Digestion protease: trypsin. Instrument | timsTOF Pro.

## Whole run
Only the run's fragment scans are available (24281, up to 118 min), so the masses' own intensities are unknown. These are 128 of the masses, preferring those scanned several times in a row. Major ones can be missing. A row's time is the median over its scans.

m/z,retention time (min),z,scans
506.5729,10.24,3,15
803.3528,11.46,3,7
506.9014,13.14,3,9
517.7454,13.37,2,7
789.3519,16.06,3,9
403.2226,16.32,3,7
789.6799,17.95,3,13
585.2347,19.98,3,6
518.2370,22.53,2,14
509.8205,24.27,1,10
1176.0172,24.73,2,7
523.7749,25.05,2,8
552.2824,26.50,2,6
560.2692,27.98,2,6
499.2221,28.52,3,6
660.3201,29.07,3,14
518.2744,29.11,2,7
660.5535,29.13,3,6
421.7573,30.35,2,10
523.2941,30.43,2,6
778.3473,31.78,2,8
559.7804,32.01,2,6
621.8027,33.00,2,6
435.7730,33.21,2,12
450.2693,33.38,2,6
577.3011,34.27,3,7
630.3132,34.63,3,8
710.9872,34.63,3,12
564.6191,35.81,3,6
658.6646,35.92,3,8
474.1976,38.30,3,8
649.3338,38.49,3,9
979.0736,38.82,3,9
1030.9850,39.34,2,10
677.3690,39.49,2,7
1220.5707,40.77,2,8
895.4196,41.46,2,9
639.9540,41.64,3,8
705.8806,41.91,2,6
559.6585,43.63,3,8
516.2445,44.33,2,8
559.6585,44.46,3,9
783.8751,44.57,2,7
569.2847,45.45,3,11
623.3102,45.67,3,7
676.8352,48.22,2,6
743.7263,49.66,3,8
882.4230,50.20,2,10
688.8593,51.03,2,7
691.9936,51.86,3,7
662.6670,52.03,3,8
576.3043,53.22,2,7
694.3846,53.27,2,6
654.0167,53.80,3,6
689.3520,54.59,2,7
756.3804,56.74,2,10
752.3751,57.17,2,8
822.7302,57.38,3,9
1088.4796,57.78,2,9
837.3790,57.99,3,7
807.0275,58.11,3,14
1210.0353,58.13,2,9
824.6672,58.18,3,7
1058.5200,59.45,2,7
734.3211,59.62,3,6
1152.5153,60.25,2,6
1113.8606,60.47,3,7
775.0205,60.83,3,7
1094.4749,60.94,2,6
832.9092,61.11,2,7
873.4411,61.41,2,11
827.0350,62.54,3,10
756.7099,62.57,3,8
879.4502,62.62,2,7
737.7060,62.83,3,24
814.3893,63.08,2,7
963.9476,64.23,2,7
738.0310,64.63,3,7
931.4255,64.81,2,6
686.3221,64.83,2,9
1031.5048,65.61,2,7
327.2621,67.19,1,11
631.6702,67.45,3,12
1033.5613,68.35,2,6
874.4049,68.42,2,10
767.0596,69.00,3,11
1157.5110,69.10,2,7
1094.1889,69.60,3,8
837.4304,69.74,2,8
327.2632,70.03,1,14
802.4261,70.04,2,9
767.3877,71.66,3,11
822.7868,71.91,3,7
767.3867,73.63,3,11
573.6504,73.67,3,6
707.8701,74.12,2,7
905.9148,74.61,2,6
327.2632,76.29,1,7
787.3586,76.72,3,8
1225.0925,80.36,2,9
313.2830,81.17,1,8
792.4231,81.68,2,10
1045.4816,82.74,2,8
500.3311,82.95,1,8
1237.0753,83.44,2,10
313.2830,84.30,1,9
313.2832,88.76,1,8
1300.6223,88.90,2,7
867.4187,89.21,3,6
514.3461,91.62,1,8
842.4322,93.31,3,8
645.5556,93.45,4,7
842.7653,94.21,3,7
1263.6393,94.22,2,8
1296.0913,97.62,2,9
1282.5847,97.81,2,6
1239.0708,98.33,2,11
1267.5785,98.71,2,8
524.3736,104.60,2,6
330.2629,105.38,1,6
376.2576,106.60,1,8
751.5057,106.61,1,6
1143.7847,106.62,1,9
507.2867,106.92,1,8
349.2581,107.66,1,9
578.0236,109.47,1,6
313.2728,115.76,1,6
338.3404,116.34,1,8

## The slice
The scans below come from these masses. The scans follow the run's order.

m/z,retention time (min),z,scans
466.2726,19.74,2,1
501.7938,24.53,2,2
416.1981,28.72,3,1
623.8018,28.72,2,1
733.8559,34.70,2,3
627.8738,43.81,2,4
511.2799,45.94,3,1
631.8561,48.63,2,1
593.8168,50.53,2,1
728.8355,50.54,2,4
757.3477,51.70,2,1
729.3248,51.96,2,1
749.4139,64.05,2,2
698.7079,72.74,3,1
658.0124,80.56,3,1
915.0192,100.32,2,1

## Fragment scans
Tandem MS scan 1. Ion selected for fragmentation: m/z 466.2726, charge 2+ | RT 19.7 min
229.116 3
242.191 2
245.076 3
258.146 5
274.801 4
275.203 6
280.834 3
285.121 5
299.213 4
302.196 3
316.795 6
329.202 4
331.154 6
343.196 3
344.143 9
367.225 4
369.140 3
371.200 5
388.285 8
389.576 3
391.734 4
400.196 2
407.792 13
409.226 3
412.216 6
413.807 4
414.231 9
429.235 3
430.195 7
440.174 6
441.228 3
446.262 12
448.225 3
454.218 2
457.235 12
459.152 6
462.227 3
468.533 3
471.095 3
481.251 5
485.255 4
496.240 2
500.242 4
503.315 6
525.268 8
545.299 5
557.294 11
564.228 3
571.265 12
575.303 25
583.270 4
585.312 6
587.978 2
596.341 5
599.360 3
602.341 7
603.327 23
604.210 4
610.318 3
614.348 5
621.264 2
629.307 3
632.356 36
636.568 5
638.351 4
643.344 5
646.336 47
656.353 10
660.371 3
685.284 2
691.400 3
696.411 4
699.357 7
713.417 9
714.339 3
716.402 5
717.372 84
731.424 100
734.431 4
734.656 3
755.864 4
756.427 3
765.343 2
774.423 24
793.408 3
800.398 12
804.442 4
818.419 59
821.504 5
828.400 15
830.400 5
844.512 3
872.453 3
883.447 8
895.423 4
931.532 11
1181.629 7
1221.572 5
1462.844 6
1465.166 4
Labelled peaks: 275.20 y2 | 344.14 int(VED) | 388.29 y3 | 429.24 b4 | 503.32 y4 | 614.35 y5-H2O | 632.36 y5 | 713.42 y6-H2O | 731.42 y6 | 844.51 y7 | 931.53 precursor
Potential peptides:
  SIVEDLKK [0.95]
Probably co-isolated: LTAAEGLEK [z=2] - 575.30 y5 | 646.34 y6 | 656.35 b7 | 717.37 y7 | 818.42 y8

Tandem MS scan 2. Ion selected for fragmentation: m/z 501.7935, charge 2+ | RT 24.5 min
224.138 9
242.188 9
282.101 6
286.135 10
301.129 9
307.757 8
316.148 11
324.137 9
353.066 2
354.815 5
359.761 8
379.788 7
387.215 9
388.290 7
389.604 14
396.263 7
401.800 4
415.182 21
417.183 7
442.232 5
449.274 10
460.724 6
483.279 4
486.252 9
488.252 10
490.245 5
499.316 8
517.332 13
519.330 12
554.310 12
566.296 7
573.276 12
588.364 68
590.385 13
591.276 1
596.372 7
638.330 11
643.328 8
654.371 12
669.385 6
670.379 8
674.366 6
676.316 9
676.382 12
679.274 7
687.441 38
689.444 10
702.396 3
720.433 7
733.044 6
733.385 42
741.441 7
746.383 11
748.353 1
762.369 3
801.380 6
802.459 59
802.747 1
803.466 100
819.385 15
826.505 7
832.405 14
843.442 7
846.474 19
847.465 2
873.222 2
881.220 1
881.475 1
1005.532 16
Labelled peaks: 286.14 int(DVA) | 316.15 b3 | 388.29 y3 | 415.18 int(DVAE) | 449.27 y8-H2O++ | 486.25 b5 | 499.32 y4-H2O | 517.33 y4 | 588.36 y5 | 687.44 y6 | 802.46 y7
Potential peptides:
  SLDVAELKK [0.99]

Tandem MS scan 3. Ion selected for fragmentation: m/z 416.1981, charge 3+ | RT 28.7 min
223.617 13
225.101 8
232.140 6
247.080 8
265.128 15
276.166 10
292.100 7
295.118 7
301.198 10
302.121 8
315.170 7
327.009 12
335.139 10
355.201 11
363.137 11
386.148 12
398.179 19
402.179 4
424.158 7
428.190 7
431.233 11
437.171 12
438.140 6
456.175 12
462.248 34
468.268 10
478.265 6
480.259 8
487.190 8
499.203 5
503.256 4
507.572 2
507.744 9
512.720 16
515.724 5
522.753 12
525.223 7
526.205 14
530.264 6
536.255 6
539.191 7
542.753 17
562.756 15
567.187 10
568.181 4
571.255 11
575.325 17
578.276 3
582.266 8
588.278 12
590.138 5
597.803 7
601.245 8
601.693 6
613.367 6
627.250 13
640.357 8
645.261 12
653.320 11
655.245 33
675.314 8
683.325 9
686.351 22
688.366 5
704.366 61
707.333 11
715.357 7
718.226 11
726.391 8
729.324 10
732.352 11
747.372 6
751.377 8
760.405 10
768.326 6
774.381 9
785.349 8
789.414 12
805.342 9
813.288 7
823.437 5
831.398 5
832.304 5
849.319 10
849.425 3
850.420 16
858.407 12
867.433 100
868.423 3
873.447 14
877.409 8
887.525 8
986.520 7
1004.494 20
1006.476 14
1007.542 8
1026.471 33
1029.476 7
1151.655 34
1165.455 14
Labelled peaks: 225.10 b3-H2O | 276.17 y2 | 363.14 b4-NH3 | 462.25 y3 | 487.19 int(GHYE) | 522.75 y8-NH3++ | 525.22 b5-H2O | 526.21 b5-NH3 | 575.33 y4 | 588.28 y9++ | 655.25 b6-NH3 | 686.35 y5-H2O | 704.37 y5 | 768.33 b7-NH3 | 785.35 b7 | 849.43 y6-H2O | 850.42 y6-NH3 | 867.43 y6 | 1004.49 y7
Potential peptides:
  ANGHYELWTR [0.99]

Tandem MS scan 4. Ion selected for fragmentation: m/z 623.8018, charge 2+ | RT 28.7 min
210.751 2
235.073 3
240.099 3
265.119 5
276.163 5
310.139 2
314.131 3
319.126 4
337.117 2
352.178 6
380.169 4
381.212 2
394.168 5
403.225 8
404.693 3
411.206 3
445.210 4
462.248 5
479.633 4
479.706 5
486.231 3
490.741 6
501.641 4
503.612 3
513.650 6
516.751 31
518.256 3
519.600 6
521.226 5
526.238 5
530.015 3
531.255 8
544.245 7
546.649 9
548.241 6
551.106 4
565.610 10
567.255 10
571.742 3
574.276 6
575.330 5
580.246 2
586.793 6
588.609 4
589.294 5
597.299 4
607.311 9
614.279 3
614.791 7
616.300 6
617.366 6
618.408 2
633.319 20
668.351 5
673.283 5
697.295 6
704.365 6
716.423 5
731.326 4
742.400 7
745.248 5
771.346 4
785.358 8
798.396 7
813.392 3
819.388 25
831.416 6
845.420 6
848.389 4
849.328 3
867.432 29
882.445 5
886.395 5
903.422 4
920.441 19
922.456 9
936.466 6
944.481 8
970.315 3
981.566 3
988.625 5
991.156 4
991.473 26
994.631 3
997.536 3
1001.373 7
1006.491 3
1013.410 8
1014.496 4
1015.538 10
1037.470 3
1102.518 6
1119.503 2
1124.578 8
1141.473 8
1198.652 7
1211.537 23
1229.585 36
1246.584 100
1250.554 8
Same neutral mass as scan 3, in a different charge state and at about the same time. Shared peaks include scan 3's b7, y2, y3, y4, y5 and y6.
Labelled peaks: 276.16 y2 | 380.17 b4 | 462.25 y3 | 486.23 b8++ | 531.26 y8++ | 575.33 y4 | 614.79 precursor-H2O++ | 704.37 y5 | 785.36 b7 | 867.43 y6
Potential peptides:
  ANGHYELWTR [0.90]

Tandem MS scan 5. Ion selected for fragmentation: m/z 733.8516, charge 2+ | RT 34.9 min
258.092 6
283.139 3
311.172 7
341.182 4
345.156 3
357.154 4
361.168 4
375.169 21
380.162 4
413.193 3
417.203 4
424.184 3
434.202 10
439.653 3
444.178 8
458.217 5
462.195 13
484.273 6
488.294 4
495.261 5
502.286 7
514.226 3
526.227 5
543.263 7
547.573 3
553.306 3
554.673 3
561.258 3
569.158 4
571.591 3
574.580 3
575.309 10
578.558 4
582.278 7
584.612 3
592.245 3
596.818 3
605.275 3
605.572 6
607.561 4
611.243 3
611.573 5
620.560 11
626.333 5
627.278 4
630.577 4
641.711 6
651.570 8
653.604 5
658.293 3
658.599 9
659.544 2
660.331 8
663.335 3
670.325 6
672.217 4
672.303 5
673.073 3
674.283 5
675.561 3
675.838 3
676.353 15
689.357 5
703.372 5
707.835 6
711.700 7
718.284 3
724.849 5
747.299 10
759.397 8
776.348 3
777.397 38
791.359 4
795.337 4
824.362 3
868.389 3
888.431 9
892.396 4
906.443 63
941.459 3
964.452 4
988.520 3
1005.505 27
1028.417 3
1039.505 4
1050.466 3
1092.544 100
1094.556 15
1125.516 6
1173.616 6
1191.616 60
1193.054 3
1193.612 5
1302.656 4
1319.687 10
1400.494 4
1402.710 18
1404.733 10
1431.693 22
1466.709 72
Labelled peaks: 258.09 b2-H2O | 357.15 b3-H2O | 361.17 int(TTSA) | 375.17 b3 | 434.20 a4 | 444.18 b4-H2O | 462.20 b4 | 543.26 b5-H2O | 561.26 b5 | 575.31 y5 | 660.33 y12++ | 672.30 b6-H2O | 676.35 y6 | 724.85 precursor-H2O++ | 759.40 y7-H2O | 777.40 y7 | 791.36 b7 | 888.43 y8-H2O | 892.40 b8 | 906.44 y8 | 1005.51 y9 | 1050.47 b10 | 1092.54 y10 | 1173.62 y11-H2O | 1191.62 y11 | 1302.66 y12-NH3 | 1319.69 y12 | 1466.71 precursor
Potential peptides:
  M(+15.99)QVSVETTSALER [0.99]

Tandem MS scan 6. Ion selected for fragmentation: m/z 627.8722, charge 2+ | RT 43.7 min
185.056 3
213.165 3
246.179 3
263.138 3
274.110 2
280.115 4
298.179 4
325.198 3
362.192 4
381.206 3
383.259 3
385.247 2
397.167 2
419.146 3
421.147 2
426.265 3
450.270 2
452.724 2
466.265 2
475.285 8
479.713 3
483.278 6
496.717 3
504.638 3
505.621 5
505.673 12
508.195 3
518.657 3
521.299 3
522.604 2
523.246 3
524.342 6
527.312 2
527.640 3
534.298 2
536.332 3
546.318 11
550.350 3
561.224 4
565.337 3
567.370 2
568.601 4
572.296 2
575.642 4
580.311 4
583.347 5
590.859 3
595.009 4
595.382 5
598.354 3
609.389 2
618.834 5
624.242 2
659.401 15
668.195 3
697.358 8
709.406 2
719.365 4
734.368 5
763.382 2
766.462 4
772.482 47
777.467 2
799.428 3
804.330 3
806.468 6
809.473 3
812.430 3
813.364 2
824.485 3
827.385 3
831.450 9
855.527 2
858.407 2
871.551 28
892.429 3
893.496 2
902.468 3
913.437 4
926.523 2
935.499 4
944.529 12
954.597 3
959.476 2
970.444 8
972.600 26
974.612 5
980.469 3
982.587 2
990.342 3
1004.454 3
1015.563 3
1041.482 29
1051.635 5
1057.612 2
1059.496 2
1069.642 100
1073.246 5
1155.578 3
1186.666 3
Labelled peaks: 246.18 y2 | 426.27 int(ILAQ) | 475.29 y4 | 524.34 int(PTVIL) | 546.32 y5 | 659.40 y6 | 709.41 b7 | 772.48 y7 | 871.55 y8 | 954.60 y9-H2O | 972.60 y9 | 1051.64 y10-H2O | 1069.64 y10
Potential peptides:
  GQPTVILAQTVK [0.99]

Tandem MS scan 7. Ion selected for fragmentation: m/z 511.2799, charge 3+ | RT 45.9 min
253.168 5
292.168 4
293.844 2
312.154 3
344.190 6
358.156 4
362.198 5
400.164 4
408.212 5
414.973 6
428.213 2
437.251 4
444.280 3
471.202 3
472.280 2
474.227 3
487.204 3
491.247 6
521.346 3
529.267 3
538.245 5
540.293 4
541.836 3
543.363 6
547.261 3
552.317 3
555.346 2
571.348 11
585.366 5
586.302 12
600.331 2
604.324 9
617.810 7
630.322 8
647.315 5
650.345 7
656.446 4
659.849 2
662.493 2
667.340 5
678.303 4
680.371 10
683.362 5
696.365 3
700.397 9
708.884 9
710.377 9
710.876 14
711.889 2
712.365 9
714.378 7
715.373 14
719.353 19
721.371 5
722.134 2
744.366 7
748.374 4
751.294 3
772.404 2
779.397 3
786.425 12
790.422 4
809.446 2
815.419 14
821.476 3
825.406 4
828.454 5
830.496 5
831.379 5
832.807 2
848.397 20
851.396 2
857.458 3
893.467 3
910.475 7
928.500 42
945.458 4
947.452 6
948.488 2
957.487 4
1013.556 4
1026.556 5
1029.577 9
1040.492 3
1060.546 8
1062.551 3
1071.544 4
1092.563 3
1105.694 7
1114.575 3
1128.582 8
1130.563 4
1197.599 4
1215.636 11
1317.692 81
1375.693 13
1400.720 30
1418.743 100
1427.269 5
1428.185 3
Labelled peaks: 344.19 y4-H2O | 358.16 int(EDL) | 362.20 y4 | 472.28 b4 | 474.23 y5-NH3 | 491.25 y5 | 585.37 b5 | 604.32 y6 | 650.35 y12-H2O++ | 719.35 y7 | 831.38 y8-NH3 | 848.40 y8 | 910.48 b8-H2O | 928.50 b8 | 947.45 y9 | 1060.55 y10 | 1317.69 y12 | 1400.72 y13-H2O | 1418.74 y13
Potential peptides:
  ITTRLVEDLEASGK [0.99]

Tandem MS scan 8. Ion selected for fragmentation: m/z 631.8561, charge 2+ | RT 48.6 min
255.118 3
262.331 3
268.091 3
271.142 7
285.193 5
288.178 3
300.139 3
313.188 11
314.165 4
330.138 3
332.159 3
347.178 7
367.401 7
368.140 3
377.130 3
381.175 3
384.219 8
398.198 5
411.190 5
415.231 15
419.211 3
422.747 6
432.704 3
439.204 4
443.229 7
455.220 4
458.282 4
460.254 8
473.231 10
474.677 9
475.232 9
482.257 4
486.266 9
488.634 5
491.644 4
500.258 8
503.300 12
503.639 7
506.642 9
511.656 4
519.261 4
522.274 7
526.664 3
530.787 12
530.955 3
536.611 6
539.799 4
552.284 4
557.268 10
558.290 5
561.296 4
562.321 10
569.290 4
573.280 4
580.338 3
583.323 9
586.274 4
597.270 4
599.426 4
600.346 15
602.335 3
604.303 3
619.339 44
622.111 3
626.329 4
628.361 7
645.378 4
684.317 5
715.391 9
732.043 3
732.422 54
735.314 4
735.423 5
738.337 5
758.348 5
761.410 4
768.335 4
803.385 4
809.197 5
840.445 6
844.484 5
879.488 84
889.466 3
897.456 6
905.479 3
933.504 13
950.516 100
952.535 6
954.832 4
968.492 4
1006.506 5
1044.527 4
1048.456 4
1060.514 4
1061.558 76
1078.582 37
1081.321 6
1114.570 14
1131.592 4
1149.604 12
Labelled peaks: 285.19 a3 | 313.19 b3 | 384.22 b4 | 460.25 int(QAFL) | 530.79 y10-H2O++ | 539.80 y10++ | 562.32 y5 | 619.34 y6 | 715.39 y7-NH3 | 732.42 y7 | 879.49 y8 | 933.50 y9-NH3 | 950.52 y9 | 1061.56 y10-NH3 | 1078.58 y10 | 1131.59 y11-H2O | 1149.60 y11
Potential peptides:
  LAQAFLGSNTLK [0.99]

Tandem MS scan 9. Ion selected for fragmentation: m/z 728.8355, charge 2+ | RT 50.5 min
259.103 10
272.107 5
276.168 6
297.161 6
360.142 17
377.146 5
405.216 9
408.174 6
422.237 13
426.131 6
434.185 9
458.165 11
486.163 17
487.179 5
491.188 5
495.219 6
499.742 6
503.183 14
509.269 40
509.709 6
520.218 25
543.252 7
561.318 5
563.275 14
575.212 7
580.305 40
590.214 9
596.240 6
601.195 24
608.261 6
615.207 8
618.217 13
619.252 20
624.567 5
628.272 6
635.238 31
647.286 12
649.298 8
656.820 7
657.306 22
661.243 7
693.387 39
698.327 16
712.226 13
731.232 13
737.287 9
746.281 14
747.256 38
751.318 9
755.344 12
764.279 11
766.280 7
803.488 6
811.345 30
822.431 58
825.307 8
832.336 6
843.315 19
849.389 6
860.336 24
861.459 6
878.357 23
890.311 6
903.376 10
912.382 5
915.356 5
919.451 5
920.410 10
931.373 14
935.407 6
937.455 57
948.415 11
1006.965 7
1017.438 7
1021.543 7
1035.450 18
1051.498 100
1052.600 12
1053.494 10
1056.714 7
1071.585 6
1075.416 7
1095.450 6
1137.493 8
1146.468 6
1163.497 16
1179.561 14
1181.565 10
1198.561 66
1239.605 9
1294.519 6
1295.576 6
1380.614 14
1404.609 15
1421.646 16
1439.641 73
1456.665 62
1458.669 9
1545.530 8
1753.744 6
Labelled peaks: 259.10 b3 | 276.17 y2-H2O | 377.15 int(FND) | 405.22 y3-NH3 | 422.24 y3 | 491.19 int(NFND) | 503.18 b5-NH3 | 509.27 y4 | 520.22 b5 | 563.28 y5-NH3 | 580.31 y5 | 618.22 b6-NH3 | 635.24 b6 | 693.39 y6 | 746.28 b7-H2O | 747.26 b7-NH3 | 764.28 b7 | 822.43 y7 | 860.34 b8-NH3 | 919.45 y8-H2O | 920.41 a9 | 931.37 b9-NH3 | 937.46 y8 | 948.42 b9 | 1051.50 y9 | 1146.47 b11-NH3 | 1163.50 b11 | 1198.56 y10 | 1295.58 y11-NH3 | 1456.67 precursor
Potential peptides:
  SGNFNDEIASQFK [0.99]

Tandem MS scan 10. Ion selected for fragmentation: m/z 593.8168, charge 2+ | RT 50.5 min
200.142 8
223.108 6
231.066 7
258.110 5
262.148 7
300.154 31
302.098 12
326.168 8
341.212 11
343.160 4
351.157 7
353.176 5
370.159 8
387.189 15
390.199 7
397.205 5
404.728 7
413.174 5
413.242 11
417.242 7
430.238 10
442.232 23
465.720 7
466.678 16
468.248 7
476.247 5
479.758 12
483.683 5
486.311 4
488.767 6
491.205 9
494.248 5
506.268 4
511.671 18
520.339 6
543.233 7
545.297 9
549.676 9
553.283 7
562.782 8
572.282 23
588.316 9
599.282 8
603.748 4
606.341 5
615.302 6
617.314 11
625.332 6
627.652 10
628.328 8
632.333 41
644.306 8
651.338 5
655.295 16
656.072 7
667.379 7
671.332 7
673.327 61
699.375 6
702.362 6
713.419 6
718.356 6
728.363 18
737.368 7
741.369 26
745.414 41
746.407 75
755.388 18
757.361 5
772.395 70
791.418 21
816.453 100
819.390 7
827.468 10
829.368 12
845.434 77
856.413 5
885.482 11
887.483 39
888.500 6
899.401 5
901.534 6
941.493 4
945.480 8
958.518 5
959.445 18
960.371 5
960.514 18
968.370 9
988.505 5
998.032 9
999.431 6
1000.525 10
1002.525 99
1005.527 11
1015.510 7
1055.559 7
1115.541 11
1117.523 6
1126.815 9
Labelled peaks: 300.15 b3 | 353.18 b4-H2O | 417.24 y3 | 442.23 b5 | 545.30 y4 | 615.30 y5-NH3 | 632.33 y5 | 745.41 y6 | 816.45 y7 | 887.48 y8 | 1002.53 y9
Potential peptides:
  ALDAALSQIER [0.99]

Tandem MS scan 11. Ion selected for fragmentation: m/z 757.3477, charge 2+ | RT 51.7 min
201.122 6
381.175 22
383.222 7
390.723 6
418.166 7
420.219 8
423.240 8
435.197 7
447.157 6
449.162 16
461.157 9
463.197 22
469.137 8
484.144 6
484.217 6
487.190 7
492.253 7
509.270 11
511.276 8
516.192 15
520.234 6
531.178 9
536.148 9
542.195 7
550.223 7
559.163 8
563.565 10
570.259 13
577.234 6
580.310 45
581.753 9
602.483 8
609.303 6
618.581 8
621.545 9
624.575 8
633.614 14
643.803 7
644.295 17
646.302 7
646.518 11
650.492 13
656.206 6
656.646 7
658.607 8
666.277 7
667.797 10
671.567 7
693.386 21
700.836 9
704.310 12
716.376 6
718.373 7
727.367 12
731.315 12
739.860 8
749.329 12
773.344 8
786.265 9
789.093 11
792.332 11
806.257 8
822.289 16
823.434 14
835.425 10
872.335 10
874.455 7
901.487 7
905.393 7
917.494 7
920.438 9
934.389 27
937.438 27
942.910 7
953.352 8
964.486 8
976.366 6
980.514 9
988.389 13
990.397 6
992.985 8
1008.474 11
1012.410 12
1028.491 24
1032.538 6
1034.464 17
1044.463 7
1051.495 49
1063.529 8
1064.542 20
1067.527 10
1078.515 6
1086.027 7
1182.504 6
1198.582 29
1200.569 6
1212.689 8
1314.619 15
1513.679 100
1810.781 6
Compared with scan 9, this peptide measures about 57.02 Da heavier. Shared peaks include scan 9's y4, y5, y6, y9 and y10. Shifted by that mass: that scan's b5 to 577.23.
Labelled peaks: 435.20 a4 | 463.20 b4 | 492.25 y4-NH3 | 509.27 y4 | 577.23 b5 | 580.31 y5 | 693.39 y6 | 920.44 y8-NH3 | 934.39 b8 | 988.39 b9-NH3 | 1034.46 y9-NH3 | 1051.50 y9 | 1198.58 y10 | 1513.68 precursor
Potential peptides:
  (+57.02)-SGNFNDEIASQFK [0.70]

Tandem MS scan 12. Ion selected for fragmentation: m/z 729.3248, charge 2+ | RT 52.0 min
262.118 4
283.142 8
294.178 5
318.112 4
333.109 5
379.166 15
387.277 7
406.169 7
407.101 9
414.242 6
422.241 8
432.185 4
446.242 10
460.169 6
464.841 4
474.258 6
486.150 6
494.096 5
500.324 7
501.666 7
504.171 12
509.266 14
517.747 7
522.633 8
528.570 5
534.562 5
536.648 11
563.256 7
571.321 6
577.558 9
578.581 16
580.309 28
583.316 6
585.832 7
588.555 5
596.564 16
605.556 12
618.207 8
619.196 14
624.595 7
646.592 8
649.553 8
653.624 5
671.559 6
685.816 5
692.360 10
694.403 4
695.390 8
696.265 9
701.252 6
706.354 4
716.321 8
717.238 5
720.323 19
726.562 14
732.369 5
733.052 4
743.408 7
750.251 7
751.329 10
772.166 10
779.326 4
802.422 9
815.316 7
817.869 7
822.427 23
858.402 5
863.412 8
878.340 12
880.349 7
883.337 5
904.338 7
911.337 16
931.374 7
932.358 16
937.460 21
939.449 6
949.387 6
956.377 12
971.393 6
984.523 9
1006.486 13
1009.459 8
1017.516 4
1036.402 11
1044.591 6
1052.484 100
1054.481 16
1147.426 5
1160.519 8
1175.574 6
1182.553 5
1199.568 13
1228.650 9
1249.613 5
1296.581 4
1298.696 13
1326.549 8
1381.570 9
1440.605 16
Compared with scan 9, this peptide measures about 0.98 Da heavier. The peaks in common include scan 9's y3, y4, y5, y7 and y8. Moved by the same mass: scan 9's b9 to 949.39, y9 to 1052.48.
Labelled peaks: 294.18 y2 | 406.17 b4 | 422.24 y3 | 504.17 b5-NH3 | 509.27 y4 | 517.75 y9-H2O++ | 580.31 y5 | 618.21 b6-H2O | 619.20 b6-NH3 | 685.82 y12++ | 720.32 precursor-H2O++ | 822.43 y7 | 878.34 b8 | 931.37 b9-H2O | 932.36 b9-NH3 | 937.46 y8 | 949.39 b9 | 1036.40 b10 | 1052.48 y9 | 1147.43 b11-NH3 | 1182.55 y10-NH3 | 1199.57 y10 | 1296.58 y11-NH3
Potential peptides:
  SGNFN(+0.98)DEIASQFK [0.99]

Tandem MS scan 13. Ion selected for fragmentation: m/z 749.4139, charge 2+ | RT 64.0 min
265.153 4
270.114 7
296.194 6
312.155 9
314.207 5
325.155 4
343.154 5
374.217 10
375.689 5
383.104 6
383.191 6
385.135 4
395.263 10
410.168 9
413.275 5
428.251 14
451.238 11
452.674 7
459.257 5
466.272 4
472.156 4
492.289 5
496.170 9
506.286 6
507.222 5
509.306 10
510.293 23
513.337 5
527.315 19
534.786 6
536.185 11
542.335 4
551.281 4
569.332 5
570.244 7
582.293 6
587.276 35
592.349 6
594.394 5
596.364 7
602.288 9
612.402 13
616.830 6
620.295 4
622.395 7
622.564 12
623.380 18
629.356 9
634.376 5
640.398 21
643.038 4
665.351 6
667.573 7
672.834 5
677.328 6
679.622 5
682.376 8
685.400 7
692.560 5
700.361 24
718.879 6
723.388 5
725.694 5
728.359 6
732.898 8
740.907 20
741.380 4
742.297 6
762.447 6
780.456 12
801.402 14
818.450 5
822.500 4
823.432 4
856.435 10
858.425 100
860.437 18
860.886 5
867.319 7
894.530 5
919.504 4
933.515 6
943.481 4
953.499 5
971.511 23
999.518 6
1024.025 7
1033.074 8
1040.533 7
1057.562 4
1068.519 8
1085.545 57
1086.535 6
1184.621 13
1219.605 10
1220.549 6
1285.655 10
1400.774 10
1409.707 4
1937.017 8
Labelled peaks: 296.19 b3-H2O | 314.21 b3 | 395.26 b4-H2O | 413.28 b4 | 428.25 int(LTVN) | 509.31 b5-H2O | 510.29 b5-NH3 | 527.32 b5 | 570.24 y5-NH3 | 587.28 y5 | 612.40 a6 | 622.40 b6-H2O | 623.38 b6-NH3 | 640.40 b6 | 700.36 y6 | 740.91 precursor-NH3++ | 780.46 b8-H2O | 801.40 y7 | 858.43 y8 | 894.53 b9-NH3 | 953.50 y9-H2O | 971.51 y9 | 1068.52 y10-NH3 | 1085.55 y10 | 1184.62 y11 | 1285.66 y12
Potential peptides:
  VLTVNIGTLPDEAR [0.99]

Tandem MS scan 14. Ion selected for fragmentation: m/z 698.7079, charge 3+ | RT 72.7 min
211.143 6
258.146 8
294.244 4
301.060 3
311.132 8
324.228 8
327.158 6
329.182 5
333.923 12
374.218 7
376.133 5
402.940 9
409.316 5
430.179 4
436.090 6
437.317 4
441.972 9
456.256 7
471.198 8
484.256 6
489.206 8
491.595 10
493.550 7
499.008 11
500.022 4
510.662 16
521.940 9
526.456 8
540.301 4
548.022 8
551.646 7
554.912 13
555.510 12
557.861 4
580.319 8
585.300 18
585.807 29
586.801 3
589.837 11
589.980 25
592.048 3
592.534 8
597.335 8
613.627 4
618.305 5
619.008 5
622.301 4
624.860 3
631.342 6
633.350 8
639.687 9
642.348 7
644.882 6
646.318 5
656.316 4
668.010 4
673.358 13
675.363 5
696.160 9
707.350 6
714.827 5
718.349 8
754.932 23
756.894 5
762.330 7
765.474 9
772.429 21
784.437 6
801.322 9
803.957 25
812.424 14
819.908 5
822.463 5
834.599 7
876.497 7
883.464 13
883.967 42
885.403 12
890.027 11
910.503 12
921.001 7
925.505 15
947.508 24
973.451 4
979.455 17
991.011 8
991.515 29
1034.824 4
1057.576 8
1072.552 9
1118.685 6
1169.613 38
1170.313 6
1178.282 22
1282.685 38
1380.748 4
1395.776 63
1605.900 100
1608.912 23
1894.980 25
Labelled peaks: 258.15 b3 | 324.23 int(PLI) | 329.18 b4 | 374.22 y3 | 471.20 b5-H2O | 484.26 int(C(+57.02)PLI) | 489.21 b5 | 585.30 y10++ | 673.36 y6 | 754.93 y13++ | 772.43 y7 | 784.44 a8 | 812.42 b8 | 883.46 y15++ | 925.51 b9 | 947.51 y17++ | 991.01 y18++ | 1072.55 y9 | 1169.61 y10 | 1282.69 y11 | 1395.78 y12 | 1605.90 b15
Potential peptides:
  LSGAC(+57.02)PLILPYHVALDQAR [0.99]

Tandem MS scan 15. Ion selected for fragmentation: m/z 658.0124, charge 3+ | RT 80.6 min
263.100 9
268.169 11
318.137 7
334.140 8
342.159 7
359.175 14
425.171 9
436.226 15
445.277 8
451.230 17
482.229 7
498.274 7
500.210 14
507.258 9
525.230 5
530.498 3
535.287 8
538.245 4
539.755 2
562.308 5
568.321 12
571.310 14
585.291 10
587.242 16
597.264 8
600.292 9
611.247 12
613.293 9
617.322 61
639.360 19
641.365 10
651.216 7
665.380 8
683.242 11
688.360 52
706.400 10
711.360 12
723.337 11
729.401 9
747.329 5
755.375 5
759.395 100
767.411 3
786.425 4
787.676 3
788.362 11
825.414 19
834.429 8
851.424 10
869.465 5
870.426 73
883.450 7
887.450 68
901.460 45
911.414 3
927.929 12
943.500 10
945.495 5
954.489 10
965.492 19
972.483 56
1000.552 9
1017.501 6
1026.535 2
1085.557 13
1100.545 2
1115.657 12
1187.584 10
Labelled peaks: 263.10 int(FD) | 334.14 int(AFD) | 342.16 b3 | 445.28 y4 | 451.23 b8++ | 568.32 b5 | 585.29 y12-NH3++ | 600.29 y6-NH3 | 617.32 y6 | 639.36 b6 | 688.36 y7 | 755.38 b15-H2O++ | 759.40 y8 | 786.43 b7 | 870.43 y9-NH3 | 883.45 b8-H2O | 887.45 y9 | 901.46 b8 | 954.49 b9-H2O | 972.48 b9 | 1000.55 y10 | 1085.56 b10
Potential peptides:
  GHFLIAFDALQAAGDGQLK [0.99]

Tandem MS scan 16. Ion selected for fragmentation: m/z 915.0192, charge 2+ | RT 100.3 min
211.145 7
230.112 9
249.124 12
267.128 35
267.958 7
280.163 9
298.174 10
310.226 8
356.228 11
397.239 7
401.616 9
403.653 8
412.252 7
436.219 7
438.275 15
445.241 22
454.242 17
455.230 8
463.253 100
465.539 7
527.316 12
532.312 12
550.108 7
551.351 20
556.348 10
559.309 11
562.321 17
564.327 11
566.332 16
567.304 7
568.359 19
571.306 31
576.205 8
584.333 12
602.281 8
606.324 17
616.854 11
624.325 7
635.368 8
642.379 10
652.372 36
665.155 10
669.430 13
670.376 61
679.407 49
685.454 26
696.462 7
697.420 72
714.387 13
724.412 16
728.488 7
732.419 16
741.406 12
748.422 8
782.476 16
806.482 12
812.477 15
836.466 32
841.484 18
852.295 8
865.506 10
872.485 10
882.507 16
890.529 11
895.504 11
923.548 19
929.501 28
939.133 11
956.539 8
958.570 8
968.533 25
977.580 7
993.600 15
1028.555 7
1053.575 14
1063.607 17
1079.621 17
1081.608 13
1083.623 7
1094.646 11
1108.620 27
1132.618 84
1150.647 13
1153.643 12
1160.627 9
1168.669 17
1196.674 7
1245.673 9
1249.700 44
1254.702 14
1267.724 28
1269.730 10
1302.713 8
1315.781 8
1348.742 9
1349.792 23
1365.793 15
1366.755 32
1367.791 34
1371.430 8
Labelled peaks: 249.12 y2-H2O | 267.13 y2 | 280.16 int(LPS-H2O) | 298.17 int(LPS) | 438.28 b4-H2O | 445.24 y4-H2O | 463.25 y4 | 527.32 b5 | 562.32 y5 | 566.33 b6-H2O | 567.30 b6-NH3 | 571.31 int(PSISSV) | 584.33 b6 | 669.43 a7 | 679.41 b7-H2O | 697.42 b7 | 748.42 y7 | 1063.61 b11-H2O | 1081.61 b11 | 1132.62 y11 | 1150.65 b12-H2O | 1168.67 b12 | 1249.70 b13-H2O | 1267.72 b13 | 1302.71 y13
Potential peptides:
  LQTLAGLPSISSVVPVTF [0.90]

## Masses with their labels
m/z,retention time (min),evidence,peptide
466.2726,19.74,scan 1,SIVEDLKK
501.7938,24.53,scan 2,SLDVAELKK
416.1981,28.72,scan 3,ANGHYELWTR
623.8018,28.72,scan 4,ANGHYELWTR
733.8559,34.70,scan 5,M(+15.99)QVSVETTSALER
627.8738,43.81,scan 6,GQPTVILAQTVK
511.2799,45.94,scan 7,ITTRLVEDLEASGK
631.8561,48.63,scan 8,LAQAFLGSNTLK
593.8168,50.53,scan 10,ALDAALSQIER
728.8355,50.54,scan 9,SGNFNDEIASQFK
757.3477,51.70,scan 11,(+57.02)-SGNFNDEIASQFK (uncertain)
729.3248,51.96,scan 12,SGNFN(+0.98)DEIASQFK
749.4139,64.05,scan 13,VLTVNIGTLPDEAR
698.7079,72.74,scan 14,LSGAC(+57.02)PLILPYHVALDQAR
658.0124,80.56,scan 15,GHFLIAFDALQAAGDGQLK
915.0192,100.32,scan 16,LQTLAGLPSISSVVPVTF